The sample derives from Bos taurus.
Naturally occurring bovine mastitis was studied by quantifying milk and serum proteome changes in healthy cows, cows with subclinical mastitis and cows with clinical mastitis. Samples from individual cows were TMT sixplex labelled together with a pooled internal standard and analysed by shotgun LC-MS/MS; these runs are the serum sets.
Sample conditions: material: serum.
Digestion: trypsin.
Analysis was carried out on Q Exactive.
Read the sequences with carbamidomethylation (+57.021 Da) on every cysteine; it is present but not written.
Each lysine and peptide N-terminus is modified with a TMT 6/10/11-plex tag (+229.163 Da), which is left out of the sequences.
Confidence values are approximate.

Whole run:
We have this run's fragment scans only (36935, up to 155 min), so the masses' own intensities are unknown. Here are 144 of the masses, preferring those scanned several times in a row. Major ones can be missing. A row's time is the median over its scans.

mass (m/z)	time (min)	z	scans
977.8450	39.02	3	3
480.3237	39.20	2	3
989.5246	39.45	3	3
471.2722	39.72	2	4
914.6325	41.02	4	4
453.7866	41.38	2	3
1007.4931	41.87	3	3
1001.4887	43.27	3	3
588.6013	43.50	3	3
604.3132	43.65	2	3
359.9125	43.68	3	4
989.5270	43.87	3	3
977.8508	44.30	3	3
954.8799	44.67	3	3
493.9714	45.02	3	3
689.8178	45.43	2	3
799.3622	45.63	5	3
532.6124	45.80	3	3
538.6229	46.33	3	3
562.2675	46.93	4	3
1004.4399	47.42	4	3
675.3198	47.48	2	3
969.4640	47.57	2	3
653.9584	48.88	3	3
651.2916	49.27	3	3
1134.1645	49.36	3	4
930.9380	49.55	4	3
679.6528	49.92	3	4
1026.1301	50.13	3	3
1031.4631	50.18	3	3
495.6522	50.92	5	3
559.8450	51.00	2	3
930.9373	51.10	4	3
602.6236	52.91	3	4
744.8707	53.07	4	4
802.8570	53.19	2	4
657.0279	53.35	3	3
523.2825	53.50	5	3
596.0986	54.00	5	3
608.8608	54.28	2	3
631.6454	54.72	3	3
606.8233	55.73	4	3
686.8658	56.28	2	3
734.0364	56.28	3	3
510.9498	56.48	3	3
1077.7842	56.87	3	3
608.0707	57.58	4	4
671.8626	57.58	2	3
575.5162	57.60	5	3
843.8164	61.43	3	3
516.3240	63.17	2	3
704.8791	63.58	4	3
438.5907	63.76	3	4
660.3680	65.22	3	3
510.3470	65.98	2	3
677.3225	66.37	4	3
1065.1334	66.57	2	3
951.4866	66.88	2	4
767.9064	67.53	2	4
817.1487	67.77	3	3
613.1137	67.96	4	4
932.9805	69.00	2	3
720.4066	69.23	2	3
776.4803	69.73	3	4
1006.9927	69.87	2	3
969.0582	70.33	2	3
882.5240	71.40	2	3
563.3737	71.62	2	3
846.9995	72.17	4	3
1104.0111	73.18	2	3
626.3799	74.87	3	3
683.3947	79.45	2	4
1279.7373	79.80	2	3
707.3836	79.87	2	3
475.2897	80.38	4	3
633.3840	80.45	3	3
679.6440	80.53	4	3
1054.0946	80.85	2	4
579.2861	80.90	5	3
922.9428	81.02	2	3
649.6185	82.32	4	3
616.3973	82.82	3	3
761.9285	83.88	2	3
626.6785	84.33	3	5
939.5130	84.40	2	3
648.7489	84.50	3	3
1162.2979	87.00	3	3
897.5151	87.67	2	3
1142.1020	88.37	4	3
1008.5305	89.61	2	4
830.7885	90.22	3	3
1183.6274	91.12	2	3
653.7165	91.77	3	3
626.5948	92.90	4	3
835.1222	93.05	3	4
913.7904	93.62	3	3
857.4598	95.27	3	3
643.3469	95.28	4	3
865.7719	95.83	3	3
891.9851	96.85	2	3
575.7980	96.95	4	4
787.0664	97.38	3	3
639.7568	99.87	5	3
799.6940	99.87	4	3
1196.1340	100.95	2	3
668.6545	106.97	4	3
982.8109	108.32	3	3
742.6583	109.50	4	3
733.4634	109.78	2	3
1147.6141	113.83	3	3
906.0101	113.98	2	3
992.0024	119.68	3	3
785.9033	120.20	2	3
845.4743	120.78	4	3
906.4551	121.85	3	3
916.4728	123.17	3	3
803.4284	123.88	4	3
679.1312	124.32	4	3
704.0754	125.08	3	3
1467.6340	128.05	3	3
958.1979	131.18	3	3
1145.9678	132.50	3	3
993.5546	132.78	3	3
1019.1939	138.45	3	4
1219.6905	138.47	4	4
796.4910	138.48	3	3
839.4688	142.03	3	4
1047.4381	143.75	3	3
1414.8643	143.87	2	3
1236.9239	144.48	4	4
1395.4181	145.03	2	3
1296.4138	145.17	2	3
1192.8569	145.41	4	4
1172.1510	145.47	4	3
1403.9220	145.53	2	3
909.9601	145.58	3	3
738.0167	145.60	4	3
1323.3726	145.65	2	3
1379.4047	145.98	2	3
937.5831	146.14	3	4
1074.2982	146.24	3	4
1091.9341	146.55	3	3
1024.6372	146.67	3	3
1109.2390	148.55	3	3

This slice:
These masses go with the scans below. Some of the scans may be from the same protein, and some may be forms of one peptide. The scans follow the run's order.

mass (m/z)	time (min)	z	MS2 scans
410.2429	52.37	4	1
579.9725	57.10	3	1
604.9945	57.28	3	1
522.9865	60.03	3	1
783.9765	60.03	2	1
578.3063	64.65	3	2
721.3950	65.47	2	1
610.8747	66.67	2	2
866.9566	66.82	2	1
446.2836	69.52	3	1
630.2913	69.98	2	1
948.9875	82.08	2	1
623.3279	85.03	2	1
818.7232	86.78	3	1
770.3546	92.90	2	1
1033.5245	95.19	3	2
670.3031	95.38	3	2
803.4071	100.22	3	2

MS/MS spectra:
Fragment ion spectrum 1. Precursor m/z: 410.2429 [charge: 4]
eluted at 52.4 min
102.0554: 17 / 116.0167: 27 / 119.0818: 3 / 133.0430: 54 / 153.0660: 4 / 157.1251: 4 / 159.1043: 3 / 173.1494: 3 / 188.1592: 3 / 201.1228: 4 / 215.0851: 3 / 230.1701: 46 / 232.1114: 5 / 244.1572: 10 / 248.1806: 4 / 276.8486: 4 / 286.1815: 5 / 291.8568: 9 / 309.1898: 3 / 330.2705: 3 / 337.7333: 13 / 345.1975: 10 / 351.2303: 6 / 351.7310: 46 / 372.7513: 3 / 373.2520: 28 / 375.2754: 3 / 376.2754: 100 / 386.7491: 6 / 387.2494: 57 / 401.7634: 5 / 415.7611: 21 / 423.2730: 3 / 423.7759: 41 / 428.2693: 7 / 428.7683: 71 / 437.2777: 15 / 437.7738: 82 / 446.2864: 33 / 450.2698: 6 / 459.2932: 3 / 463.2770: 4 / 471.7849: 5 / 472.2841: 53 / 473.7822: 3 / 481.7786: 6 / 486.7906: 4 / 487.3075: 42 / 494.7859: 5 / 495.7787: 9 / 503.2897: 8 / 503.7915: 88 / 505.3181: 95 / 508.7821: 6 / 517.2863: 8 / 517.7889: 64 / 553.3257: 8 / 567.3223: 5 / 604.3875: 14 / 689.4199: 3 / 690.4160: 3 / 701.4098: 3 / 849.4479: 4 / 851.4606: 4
Candidate peptides:
#1 DKATCVEK (99%)
Ion assignments: [(102.06, "immonium E"), (133.04, "immonium C(cam)"), (230.17, "intact tag"), (244.16, "y2-18^2+"), (345.20, "b1"), (351.73, "b2^2+"), (376.28, "y1"), (387.25, "b3^2+"), (428.77, "b4-18^2+"), (437.77, "b4^2+"), (487.31, "y2-18"), (505.32, "y2"), (508.78, "b5-18^2+"), (517.79, "b5^2+"), (567.32, "b6^2+"), (604.39, "y3")]

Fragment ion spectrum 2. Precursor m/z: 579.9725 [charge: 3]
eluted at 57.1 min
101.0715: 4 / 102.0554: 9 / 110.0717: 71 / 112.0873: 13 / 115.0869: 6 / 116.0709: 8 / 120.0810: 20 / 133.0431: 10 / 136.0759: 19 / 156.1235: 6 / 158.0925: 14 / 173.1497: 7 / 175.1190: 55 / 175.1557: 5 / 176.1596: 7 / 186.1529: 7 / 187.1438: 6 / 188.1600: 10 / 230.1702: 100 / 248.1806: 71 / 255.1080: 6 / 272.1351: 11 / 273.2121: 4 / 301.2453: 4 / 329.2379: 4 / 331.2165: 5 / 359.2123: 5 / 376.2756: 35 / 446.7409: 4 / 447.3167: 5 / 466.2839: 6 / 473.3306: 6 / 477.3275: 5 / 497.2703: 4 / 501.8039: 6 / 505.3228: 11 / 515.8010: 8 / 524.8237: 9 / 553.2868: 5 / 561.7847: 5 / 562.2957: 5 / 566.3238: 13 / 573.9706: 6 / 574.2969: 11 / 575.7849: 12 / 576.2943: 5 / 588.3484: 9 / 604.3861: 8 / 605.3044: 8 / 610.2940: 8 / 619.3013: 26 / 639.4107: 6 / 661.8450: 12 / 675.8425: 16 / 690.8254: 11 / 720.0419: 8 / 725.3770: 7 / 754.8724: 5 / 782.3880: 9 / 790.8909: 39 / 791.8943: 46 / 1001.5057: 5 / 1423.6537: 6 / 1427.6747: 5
Candidate peptides:
#1 EYLDIDQMIVNR (35%)
#2 another sequence or form (65%)
Ion assignments: [(101.07, "immonium Q"), (102.06, "immonium E"), (112.09, "immonium R-17"), (136.08, "immonium Y"), (158.09, "y1-17"), (175.12, "y1"), (230.17, "intact tag"), (272.14, "y2-17"), (331.22, "a1"), (359.21, "b1"), (573.97, "p-18^3+"), (574.30, "p-17^3+")]

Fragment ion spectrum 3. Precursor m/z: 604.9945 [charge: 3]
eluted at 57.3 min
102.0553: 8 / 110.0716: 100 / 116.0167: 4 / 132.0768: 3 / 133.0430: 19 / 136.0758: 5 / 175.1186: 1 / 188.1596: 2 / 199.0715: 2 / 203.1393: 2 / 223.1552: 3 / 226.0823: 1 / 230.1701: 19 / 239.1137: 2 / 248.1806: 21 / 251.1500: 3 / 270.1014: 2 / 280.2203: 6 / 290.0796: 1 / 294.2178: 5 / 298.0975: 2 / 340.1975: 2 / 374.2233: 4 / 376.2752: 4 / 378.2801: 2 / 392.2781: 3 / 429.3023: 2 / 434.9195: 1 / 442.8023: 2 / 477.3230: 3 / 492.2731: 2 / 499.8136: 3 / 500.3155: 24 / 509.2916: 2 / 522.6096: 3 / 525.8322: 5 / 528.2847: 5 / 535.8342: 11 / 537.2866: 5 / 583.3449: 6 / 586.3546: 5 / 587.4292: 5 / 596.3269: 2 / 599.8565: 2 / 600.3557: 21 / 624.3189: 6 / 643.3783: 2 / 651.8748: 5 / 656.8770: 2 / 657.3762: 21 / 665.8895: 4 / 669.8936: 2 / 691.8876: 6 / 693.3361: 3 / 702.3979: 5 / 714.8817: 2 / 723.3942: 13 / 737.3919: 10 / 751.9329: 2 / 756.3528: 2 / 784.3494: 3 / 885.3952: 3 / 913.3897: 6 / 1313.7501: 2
Candidate peptides:
#1 KPVTDAENCHLA (99%)
Ion assignments: [(102.06, "immonium E"), (110.07, "immonium H"), (133.04, "immonium C(cam)"), (203.14, "y2"), (223.16, "HL-28 internal"), (230.17, "intact tag"), (251.15, "HL internal"), (270.10, "CH-28 internal"), (294.22, "b1^2+"), (298.10, "CH internal"), (340.20, "y3"), (392.28, "b3^2+"), (442.80, "b4^2+"), (500.32, "b5^2+"), (535.83, "b6^2+"), (587.43, "b1"), (600.36, "b7^2+"), (657.38, "b8^2+"), (737.39, "b9^2+"), (1313.75, "b8")]

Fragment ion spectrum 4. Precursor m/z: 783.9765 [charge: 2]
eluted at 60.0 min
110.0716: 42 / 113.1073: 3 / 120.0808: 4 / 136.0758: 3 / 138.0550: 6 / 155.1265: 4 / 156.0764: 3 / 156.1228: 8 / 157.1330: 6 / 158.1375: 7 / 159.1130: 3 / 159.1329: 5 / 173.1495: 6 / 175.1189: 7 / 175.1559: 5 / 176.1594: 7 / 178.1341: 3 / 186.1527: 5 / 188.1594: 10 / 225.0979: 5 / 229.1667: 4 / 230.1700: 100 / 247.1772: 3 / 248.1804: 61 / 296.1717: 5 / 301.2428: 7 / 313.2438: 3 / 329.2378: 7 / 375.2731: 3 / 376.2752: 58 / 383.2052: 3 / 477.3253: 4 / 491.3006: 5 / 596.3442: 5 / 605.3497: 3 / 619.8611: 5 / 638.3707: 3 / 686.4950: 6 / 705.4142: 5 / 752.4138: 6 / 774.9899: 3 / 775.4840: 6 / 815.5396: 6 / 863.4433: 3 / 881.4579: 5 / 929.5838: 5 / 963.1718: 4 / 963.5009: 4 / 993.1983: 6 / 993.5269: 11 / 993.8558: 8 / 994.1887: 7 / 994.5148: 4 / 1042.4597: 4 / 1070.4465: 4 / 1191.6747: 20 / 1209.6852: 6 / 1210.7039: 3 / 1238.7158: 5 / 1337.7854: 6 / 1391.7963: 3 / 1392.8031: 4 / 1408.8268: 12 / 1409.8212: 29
Candidate peptides:
#1 VKENFDK (99%)
Ion assignments: [(120.08, "immonium F"), (230.17, "intact tag"), (301.24, "a1"), (329.24, "b1"), (376.28, "y1"), (491.30, "y2"), (596.34, "b6^2+"), (619.86, "y6^2+"), (638.37, "y3"), (686.50, "b2"), (752.41, "y4"), (815.54, "b3"), (863.44, "y5-18"), (881.46, "y5"), (929.58, "b4"), (1191.67, "b6"), (1238.72, "y6")]

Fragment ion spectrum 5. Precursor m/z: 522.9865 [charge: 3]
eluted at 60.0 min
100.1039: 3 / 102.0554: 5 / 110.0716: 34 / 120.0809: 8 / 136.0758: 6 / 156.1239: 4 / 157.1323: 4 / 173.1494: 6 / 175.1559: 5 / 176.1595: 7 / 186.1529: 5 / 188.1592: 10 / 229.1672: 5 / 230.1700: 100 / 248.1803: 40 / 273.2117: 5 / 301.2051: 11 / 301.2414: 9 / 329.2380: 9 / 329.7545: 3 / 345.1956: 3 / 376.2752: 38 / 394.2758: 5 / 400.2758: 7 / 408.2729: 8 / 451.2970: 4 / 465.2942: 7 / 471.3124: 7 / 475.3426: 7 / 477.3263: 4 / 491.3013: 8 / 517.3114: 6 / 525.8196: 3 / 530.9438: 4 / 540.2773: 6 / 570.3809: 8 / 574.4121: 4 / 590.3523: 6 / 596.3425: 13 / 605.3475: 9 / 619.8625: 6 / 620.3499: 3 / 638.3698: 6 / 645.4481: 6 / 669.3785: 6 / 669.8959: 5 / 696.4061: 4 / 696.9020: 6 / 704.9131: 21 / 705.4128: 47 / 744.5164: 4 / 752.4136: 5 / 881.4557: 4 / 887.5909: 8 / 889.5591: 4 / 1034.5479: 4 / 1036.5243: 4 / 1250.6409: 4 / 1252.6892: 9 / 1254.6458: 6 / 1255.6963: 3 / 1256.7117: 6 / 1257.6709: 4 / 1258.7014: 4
Same neutral mass as scan 4, at another charge and at about the same time. The peaks in common include scan 4's b1, b6^2+, y1, y2, y3, y4, y5 and y6^2+.
Candidate peptides:
#1 VKENFDK (99%)
Ion assignments: [(102.06, "immonium E"), (120.08, "immonium F"), (230.17, "intact tag"), (301.24, "a1"), (329.24, "b1"), (376.28, "y1"), (408.27, "b3^2+"), (465.29, "b4^2+"), (491.30, "y2"), (517.31, "p-17^3+"), (596.34, "b6^2+"), (619.86, "y6^2+"), (638.37, "y3"), (752.41, "y4"), (881.46, "y5")]

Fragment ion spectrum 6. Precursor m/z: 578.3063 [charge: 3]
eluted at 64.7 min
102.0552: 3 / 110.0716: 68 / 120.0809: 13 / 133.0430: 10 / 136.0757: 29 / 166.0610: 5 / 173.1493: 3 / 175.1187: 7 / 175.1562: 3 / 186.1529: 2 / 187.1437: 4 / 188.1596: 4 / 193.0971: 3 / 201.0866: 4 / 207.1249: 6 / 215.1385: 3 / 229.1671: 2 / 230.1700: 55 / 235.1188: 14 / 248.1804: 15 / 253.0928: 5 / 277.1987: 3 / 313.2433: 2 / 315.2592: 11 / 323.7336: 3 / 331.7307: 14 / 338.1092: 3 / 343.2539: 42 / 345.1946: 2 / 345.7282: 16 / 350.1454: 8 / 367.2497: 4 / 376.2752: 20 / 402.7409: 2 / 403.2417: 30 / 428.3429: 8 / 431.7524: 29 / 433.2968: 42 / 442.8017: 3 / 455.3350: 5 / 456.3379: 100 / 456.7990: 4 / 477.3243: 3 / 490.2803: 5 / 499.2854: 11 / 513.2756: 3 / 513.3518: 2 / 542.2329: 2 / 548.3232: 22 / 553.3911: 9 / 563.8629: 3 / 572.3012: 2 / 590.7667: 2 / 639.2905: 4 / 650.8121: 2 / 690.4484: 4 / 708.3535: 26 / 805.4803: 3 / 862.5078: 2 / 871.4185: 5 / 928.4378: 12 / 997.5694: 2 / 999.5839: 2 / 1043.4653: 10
Candidate peptides:
#1 LIPHN[Deamidated]GYCDGK (99%)
Ion assignments: [(110.07, "immonium H"), (133.04, "immonium C(cam)"), (136.08, "immonium Y"), (207.12, "PH-28 internal"), (230.17, "intact tag"), (235.12, "PH internal"), (253.09, "HN[Deamidated] internal"), (315.26, "a1"), (343.25, "b1"), (345.73, "b4^2+"), (350.15, "PHN[Deamidated] internal"), (376.28, "y1"), (403.24, "b5^2+"), (428.34, "a2"), (431.75, "b6^2+"), (433.30, "y2"), (456.34, "b2"), (548.32, "y3"), (553.39, "b3"), (572.30, "p-18^3+"), (590.77, "y8^2+"), (639.29, "y9^2+"), (650.81, "b9^2+"), (690.45, "b4"), (708.35, "y4"), (805.48, "b5"), (871.42, "y5"), (928.44, "y6"), (1043.47, "y7")]

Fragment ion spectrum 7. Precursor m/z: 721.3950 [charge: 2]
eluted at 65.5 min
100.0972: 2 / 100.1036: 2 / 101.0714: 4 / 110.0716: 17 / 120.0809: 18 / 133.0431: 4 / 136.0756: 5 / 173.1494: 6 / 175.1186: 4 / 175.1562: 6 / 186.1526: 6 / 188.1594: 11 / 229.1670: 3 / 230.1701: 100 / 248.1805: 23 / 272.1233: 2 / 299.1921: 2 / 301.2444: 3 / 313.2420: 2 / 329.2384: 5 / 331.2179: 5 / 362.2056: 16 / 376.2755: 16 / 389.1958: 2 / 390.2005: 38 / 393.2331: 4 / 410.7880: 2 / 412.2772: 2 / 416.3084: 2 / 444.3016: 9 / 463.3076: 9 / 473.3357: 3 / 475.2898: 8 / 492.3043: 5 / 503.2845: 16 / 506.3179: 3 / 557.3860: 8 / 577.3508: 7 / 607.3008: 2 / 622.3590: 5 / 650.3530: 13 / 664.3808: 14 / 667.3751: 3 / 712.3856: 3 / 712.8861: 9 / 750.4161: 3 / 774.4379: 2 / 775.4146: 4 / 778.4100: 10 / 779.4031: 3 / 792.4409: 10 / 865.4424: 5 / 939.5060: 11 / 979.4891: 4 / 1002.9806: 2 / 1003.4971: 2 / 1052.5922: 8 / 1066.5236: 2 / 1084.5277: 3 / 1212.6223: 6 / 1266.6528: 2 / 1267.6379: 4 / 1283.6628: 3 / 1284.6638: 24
Candidate peptides:
#1 CLFQSNSK (99%)
Ion assignments: [(101.07, "immonium Q"), (120.08, "immonium F"), (133.04, "immonium C(cam)"), (230.17, "intact tag"), (362.21, "a1"), (376.28, "y1"), (390.20, "b1"), (463.31, "y2"), (475.29, "a2"), (503.28, "b2"), (577.35, "y3"), (622.36, "a3"), (650.35, "b3"), (664.38, "y4"), (712.39, "p-18^2+"), (712.89, "p-17^2+"), (750.42, "a4"), (775.41, "y5-17"), (778.41, "b4"), (792.44, "y5"), (865.44, "b5"), (939.51, "y6"), (979.49, "b6"), (1052.59, "y7"), (1066.52, "b7")]

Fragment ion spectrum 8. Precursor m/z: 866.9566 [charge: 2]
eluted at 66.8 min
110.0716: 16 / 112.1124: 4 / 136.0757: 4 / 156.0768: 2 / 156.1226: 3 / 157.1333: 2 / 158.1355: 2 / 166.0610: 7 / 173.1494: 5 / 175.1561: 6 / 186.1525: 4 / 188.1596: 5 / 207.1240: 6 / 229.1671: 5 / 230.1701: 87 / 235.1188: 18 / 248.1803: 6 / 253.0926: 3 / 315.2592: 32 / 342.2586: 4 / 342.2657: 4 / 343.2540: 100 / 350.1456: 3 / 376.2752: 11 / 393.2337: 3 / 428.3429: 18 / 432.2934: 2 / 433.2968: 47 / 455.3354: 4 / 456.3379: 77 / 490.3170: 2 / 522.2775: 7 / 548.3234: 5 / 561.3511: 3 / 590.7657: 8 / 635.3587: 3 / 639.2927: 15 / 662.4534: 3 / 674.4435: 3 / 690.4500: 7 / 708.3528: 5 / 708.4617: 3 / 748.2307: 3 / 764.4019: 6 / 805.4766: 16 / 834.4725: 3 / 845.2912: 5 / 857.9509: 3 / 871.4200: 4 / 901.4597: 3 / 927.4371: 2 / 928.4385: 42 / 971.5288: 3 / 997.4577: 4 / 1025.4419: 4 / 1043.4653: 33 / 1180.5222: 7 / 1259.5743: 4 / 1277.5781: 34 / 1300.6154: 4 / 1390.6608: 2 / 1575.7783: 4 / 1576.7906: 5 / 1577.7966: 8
Same neutral mass as scan 6, in a different charge state, but 2 min later. Shared peaks include scan 6's y2, y3, y4, y5, y6, y7, y8^2+ and y9^2+.
Candidate peptides:
#1 LIPHN[Deamidated]GYCDGK (99%)
Ion assignments: [(110.07, "immonium H"), (136.08, "immonium Y"), (207.12, "PH-28 internal"), (230.17, "intact tag"), (235.12, "PH internal"), (253.09, "HN[Deamidated] internal"), (315.26, "a1"), (343.25, "b1"), (350.15, "PHN[Deamidated] internal"), (376.28, "y1"), (428.34, "a2"), (433.30, "y2"), (456.34, "b2"), (548.32, "y3"), (590.77, "y8^2+"), (639.29, "y9^2+"), (662.45, "a4"), (690.45, "b4"), (708.35, "y4"), (805.48, "b5"), (857.95, "p-18^2+"), (871.42, "y5"), (928.44, "y6"), (1043.47, "y7"), (1180.52, "y8"), (1259.57, "y9-18"), (1277.58, "y9"), (1300.62, "b9"), (1390.66, "y10")]

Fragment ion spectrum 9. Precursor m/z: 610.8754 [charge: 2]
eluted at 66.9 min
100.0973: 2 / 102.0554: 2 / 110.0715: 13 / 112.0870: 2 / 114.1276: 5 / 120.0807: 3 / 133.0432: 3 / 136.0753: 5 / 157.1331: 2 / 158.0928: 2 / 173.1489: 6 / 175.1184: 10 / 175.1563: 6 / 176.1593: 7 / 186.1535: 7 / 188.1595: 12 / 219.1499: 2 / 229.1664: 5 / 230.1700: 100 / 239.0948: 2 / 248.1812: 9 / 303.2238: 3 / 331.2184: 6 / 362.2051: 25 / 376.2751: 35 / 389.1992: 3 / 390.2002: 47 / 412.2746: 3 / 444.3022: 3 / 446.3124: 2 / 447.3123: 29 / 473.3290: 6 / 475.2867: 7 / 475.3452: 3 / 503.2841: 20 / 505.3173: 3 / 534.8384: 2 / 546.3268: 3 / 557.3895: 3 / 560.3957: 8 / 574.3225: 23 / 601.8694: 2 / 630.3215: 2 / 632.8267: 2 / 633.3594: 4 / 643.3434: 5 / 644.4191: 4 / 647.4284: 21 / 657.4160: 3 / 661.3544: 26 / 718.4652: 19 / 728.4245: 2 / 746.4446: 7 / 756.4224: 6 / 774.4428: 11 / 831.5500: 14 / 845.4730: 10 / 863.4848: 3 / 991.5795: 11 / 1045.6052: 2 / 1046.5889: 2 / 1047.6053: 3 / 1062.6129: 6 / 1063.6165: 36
Candidate peptides:
#1 CLASIAK (99%)
Ion assignments: [(133.04, "immonium C(cam)"), (230.17, "intact tag"), (362.21, "a1"), (376.28, "y1"), (390.20, "b1"), (447.31, "y2"), (475.29, "a2"), (503.28, "b2"), (546.33, "a3"), (560.40, "y3"), (574.32, "b3"), (601.87, "p-18^2+"), (633.36, "a4"), (643.34, "b4-18"), (647.43, "y4"), (661.35, "b4"), (718.47, "y5"), (746.44, "a5"), (756.42, "b5-18"), (774.44, "b5"), (831.55, "y6"), (845.47, "b6")]

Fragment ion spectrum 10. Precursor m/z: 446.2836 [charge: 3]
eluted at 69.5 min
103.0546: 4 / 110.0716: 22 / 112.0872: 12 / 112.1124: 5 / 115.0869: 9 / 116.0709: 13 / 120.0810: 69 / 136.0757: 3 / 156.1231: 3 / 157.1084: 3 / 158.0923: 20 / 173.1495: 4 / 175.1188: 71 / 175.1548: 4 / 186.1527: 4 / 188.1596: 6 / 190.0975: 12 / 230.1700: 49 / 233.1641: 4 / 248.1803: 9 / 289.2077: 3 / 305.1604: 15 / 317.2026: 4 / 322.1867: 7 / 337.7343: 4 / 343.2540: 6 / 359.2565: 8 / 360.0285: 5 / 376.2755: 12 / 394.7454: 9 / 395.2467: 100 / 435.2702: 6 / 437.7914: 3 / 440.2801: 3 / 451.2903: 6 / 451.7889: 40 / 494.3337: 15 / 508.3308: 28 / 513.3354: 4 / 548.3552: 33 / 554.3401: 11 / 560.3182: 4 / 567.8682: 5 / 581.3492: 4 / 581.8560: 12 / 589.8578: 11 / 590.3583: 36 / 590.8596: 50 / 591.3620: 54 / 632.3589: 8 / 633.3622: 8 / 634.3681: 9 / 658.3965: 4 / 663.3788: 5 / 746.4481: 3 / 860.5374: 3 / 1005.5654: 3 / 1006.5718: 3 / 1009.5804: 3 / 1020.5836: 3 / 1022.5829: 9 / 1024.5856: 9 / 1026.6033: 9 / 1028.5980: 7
Candidate peptides:
#1 SKDLLFR (99%)
Ion assignments: [(112.09, "immonium R-17"), (120.08, "immonium F"), (157.11, "y1-18"), (158.09, "y1-17"), (175.12, "y1"), (230.17, "intact tag"), (289.21, "a1"), (305.16, "y2-17"), (317.20, "b1"), (322.19, "y2"), (337.73, "b2^2+"), (395.25, "b3^2+"), (435.27, "y3"), (440.28, "p-18^3+"), (451.79, "b4^2+"), (508.33, "b5^2+"), (548.36, "y4"), (663.38, "y5")]

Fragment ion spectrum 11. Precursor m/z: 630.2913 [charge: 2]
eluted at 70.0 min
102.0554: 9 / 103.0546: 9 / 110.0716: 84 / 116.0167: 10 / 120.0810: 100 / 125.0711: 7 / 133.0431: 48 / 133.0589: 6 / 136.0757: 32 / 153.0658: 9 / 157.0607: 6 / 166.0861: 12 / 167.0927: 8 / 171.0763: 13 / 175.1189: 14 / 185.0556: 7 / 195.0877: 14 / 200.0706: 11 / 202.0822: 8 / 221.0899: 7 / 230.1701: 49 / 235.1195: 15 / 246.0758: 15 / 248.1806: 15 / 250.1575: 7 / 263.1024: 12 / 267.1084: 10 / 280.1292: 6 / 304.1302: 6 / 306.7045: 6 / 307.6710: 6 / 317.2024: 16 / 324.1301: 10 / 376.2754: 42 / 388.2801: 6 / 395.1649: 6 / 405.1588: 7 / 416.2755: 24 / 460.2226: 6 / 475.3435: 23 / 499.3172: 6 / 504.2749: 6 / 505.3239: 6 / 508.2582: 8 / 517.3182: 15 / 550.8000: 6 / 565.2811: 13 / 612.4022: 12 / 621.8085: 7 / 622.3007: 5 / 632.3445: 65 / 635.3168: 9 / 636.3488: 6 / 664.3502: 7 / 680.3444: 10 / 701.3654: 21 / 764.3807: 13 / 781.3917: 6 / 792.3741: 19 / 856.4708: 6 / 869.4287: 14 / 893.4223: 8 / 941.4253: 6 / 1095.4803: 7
Candidate peptides:
#1 SVTDCTSNF (99%)
Ion assignments: [(120.08, "immonium F"), (133.04, "immonium C(cam)"), (166.09, "y1"), (230.17, "intact tag"), (263.10, "y2-17"), (280.13, "y2"), (317.20, "b1"), (517.32, "b3"), (632.34, "b4"), (764.38, "a5"), (792.37, "b5"), (893.42, "b6")]

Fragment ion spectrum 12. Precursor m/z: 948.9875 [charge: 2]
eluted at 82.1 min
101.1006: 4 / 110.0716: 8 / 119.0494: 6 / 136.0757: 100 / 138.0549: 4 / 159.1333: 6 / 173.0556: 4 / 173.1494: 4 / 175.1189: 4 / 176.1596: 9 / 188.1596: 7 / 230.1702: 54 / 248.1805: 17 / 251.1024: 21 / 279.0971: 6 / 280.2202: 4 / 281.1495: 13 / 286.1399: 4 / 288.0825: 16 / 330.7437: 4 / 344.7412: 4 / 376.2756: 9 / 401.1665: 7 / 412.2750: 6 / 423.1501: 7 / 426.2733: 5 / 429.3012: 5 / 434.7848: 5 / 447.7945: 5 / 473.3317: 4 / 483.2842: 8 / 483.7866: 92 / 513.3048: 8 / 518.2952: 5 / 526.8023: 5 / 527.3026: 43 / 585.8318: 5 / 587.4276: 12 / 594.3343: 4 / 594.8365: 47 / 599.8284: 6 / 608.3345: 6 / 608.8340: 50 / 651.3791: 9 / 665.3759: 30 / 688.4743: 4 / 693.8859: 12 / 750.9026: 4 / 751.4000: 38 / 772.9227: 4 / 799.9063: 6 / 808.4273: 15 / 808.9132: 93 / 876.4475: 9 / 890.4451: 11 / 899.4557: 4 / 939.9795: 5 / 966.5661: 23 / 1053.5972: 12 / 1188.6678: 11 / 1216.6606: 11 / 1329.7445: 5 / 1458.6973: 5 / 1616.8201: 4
Candidate peptides:
#1 KTYDSYLGDDYV (99%)
Ion assignments: [(136.08, "immonium Y"), (173.06, "GD internal"), (230.17, "intact tag"), (251.10, "SY internal"), (279.10, "YD internal"), (281.15, "y2"), (286.14, "LGD internal"), (288.08, "GDD internal"), (401.17, "LGDD internal"), (587.43, "b1"), (599.83, "b6-18^2+"), (608.83, "b6^2+"), (665.38, "b7^2+"), (688.47, "b2"), (693.89, "b8^2+"), (751.40, "b9^2+"), (799.91, "b10-18^2+"), (808.91, "b10^2+"), (890.45, "b11^2+"), (939.98, "p-18^2+"), (966.57, "b4"), (1053.60, "b5"), (1188.67, "a6"), (1216.66, "b6"), (1329.74, "b7"), (1616.82, "b10")]

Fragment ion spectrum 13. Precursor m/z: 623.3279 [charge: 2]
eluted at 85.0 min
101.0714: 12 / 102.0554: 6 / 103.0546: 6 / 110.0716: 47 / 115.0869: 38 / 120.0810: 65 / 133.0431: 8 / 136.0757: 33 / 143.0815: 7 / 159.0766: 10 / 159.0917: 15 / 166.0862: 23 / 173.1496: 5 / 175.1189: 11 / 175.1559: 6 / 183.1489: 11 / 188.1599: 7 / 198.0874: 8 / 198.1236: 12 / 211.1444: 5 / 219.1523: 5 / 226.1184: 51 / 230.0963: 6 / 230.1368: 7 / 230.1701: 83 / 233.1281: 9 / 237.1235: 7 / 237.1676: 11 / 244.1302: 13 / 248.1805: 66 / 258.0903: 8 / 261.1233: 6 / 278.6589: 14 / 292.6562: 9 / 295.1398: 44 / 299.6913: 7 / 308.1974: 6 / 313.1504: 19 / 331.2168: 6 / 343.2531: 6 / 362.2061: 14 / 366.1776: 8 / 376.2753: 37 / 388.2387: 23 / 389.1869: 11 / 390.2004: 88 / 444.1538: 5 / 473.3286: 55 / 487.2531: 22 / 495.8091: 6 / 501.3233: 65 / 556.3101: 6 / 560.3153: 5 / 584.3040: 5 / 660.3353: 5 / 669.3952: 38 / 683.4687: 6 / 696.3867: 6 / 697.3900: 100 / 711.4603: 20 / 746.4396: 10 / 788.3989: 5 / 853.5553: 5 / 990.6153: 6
Candidate peptides:
#1 CPPLPQSAF (99%)
Ion assignments: [(101.07, "immonium Q"), (120.08, "immonium F"), (133.04, "immonium C(cam)"), (166.09, "y1"), (230.17, "intact tag"), (237.12, "y2"), (295.14, "PQS-18 internal"), (308.20, "PPL internal"), (313.15, "PQS internal"), (362.21, "a1"), (390.20, "b1"), (487.25, "b2"), (556.31, "a3"), (584.30, "b3"), (669.40, "a4"), (697.39, "b4")]

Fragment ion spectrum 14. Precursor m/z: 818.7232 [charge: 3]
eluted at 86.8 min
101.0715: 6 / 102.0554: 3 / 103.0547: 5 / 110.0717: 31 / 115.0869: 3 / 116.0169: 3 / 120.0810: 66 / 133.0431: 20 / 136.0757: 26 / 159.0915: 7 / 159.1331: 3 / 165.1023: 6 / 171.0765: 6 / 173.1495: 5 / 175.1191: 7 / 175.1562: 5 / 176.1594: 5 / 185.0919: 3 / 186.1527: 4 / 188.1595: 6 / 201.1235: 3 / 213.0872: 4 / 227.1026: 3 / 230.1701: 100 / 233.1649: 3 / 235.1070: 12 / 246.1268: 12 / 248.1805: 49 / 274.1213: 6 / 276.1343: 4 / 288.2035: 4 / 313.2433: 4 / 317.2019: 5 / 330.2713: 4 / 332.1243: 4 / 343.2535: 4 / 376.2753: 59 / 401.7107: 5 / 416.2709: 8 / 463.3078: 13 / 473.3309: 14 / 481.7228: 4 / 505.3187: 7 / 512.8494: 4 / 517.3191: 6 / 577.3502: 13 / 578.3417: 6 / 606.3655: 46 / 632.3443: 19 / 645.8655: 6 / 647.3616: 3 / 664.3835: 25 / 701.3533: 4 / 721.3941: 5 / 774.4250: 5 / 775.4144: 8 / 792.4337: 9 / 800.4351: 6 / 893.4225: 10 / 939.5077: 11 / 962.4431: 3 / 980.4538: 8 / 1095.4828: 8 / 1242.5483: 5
Relative to scan 7, this peptide measures about 1012.37 Da heavier. The peaks in common include scan 7's y1, y2, y3, y4, y5 and y6.
Candidate peptides:
#1 SVTDCTSN[Deamidated]FCLFQSNSK (99%)
Ion assignments: [(101.07, "immonium Q"), (120.08, "immonium F"), (133.04, "immonium C(cam)"), (230.17, "intact tag"), (317.20, "b1"), (376.28, "y1"), (416.27, "b2"), (463.31, "y2"), (517.32, "b3"), (577.35, "y3"), (632.34, "b4"), (647.36, "y4-17"), (664.38, "y4"), (774.43, "y5-18"), (775.41, "y5-17"), (792.43, "y5"), (893.42, "b6"), (939.51, "y6"), (962.44, "b7-18"), (980.45, "b7"), (1095.48, "b8"), (1242.55, "b9")]

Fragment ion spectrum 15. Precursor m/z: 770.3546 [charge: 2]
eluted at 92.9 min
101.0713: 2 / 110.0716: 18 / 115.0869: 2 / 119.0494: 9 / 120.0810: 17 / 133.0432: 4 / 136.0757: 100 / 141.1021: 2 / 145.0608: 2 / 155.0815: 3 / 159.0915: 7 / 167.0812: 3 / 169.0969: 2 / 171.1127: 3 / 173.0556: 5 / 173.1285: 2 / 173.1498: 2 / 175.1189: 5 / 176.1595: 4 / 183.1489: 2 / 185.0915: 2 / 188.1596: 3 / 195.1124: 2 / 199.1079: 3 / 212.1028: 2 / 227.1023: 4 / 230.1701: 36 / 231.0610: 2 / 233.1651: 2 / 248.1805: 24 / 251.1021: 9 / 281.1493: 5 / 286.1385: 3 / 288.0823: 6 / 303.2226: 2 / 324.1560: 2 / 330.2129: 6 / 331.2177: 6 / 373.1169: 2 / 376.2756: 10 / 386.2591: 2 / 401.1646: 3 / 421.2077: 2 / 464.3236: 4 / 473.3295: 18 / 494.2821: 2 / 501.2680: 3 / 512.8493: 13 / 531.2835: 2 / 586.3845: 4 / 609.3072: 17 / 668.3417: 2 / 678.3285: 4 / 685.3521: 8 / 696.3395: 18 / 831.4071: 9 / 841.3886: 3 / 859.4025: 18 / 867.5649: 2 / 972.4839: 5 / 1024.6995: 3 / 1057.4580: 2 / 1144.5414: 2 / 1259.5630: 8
Against scan 12, the neutral mass is about 357.27 Da lighter. The peaks in common include that scan's y2. Moved by the same mass: scan 12's b2 to 331.22 (b1 here), b4 to 609.31 (b3 here), b5 to 696.34 (b4 here), b6 to 859.40 (b5 here), b7 to 972.48 (b6 here).
Candidate peptides:
#1 TYDSYLGDDYV (99%)
Ion assignments: [(136.08, "immonium Y"), (230.17, "intact tag"), (281.15, "y2"), (286.14, "LGD internal"), (288.08, "GDD internal"), (303.22, "a1"), (331.22, "b1"), (401.16, "LGDD internal"), (421.21, "SYLG internal"), (494.28, "b2"), (609.31, "b3"), (668.34, "a4"), (678.33, "b4-18"), (696.34, "b4"), (831.41, "a5"), (841.39, "b5-18"), (859.40, "b5"), (972.48, "b6"), (1144.54, "b8"), (1259.56, "b9")]

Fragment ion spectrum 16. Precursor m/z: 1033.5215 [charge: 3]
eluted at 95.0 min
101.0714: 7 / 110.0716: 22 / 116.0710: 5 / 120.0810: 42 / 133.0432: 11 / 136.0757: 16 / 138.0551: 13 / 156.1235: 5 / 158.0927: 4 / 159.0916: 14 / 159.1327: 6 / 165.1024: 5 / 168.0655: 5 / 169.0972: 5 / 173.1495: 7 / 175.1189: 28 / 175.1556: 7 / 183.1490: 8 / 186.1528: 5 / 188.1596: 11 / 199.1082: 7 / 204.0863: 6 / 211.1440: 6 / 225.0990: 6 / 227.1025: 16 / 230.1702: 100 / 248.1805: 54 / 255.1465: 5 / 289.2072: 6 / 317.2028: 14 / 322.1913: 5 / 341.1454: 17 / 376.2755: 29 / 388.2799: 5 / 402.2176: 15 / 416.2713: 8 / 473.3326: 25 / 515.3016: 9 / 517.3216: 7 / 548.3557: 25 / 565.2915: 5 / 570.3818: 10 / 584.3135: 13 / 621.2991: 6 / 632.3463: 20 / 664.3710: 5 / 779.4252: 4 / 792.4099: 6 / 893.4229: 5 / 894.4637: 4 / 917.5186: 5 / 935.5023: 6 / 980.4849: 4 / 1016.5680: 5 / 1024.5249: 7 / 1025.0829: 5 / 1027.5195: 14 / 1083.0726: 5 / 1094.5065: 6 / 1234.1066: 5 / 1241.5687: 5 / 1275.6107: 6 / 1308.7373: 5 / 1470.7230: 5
Candidate peptides:
#1 SVTDCTSNFCLFQSNSKDLLFR via the M+1 peak (98%)
Ion assignments: [(101.07, "immonium Q"), (120.08, "immonium F"), (133.04, "immonium C(cam)"), (158.09, "y1-17"), (175.12, "y1"), (230.17, "intact tag"), (289.21, "a1"), (317.20, "b1"), (322.19, "y2"), (388.28, "a2"), (416.27, "b2"), (517.32, "b3"), (548.36, "y4"), (632.35, "b4"), (893.42, "b6"), (1027.52, "p-17^3+"), (1094.51, "b8"), (1241.57, "b9"), (1275.61, "b18^2+"), (1308.74, "y9")]

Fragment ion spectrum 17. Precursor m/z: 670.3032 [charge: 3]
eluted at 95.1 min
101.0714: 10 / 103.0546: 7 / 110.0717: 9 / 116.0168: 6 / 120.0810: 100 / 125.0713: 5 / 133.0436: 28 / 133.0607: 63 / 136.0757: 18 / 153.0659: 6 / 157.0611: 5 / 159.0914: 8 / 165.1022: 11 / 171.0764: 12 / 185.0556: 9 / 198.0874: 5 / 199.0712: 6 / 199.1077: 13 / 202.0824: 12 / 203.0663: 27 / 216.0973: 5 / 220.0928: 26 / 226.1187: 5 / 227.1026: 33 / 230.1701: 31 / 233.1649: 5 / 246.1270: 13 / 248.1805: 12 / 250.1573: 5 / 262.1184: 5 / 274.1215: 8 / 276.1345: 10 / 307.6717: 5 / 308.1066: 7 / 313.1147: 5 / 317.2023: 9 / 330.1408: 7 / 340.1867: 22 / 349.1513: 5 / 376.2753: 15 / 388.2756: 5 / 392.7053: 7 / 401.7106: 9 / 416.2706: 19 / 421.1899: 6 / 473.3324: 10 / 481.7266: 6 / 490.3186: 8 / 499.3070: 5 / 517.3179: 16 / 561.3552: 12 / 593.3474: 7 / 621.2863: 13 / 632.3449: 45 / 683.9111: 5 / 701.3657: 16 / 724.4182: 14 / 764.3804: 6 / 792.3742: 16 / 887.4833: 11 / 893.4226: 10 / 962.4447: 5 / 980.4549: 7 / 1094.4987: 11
Relative to scan 11, the neutral mass is about 749.32 Da heavier. Shared peaks include that scan's b1, b3, b4, b5 and b6.
Candidate peptides:
#1 SVTDCTSNFCLFQSN (99%)
Ion assignments: [(101.07, "immonium Q"), (120.08, "immonium F"), (133.04, "immonium C(cam)"), (133.06, "y1"), (198.09, "QS-18 internal"), (202.08, "y2-18"), (203.07, "y2-17"), (216.10, "QS internal"), (220.09, "y2"), (230.17, "intact tag"), (246.13, "CL-28 internal"), (262.12, "NF internal"), (274.12, "CL internal"), (276.13, "FQ internal"), (308.11, "FC internal"), (317.20, "b1"), (330.14, "y3-18"), (349.15, "SNF internal"), (388.28, "a2"), (416.27, "b2"), (421.19, "FCL internal"), (499.31, "b3-18"), (517.32, "b3"), (632.34, "b4"), (764.38, "a5"), (792.37, "b5"), (893.42, "b6"), (962.44, "b7-18"), (980.45, "b7"), (1094.50, "b8")]

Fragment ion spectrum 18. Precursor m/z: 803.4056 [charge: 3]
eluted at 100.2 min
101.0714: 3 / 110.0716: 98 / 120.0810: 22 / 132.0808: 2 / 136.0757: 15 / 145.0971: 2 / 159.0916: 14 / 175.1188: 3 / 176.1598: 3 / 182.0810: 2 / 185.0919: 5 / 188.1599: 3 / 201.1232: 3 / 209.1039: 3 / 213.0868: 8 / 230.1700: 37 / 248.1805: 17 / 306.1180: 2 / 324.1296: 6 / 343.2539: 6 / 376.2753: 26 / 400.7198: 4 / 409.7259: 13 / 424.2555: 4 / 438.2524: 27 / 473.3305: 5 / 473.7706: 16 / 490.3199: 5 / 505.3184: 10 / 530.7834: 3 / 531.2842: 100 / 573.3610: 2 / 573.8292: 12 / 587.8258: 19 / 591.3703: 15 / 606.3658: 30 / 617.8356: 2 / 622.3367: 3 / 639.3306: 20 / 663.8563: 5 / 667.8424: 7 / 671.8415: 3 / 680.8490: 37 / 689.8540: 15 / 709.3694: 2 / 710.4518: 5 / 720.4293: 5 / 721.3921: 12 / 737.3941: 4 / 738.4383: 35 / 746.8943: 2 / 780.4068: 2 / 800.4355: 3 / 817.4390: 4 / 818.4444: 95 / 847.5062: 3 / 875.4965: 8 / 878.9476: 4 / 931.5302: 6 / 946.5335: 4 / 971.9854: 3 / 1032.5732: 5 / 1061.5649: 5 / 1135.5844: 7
Candidate peptides: none found

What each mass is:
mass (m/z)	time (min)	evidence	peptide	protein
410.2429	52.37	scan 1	DKATCVEK	TF
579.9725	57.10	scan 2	EYLDIDQMIVNR (only a guess)	-
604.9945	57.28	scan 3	KPVTDAENCHLA	TF
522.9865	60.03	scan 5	VKENFDK	RBP4
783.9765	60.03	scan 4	VKENFDK	RBP4
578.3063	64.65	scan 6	LIPHN[Deamidated]GYCDGK	RBP4
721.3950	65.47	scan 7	CLFQSNSK	TF
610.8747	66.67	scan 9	CLASIAK	TF
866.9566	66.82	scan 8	LIPHN[Deamidated]GYCDGK	RBP4
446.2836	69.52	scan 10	SKDLLFR	TF
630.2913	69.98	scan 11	SVTDCTSNF	TF
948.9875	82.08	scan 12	KTYDSYLGDDYV	TF
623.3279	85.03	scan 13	CPPLPQSAF	Protein HP-25 homolog 1 (Q2KIX7)
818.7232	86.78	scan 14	SVTDCTSN[Deamidated]FCLFQSNSK	TF
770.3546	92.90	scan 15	TYDSYLGDDYV	TF
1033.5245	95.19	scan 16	SVTDCTSNFCLFQSNSKDLLFR via the M+1 peak	TF
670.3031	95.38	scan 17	SVTDCTSNFCLFQSN	TF
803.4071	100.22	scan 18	no label	-

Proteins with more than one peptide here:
- Scans 1, 3, 7, 9, 10, 11, 12, 14, 15, 16 and 17: 11 peptides of Serotransferrin (TF, Q29443). These scans cover residues 595-606, 618-625, 637-658 and 663-681 of its 704 residues.
- Scans 4, 5, 6 and 8: 2 peptides of Retinol-binding protein 4 (RBP4, P18902). These scans cover residues 11-17 and 167-177 of its 183 residues.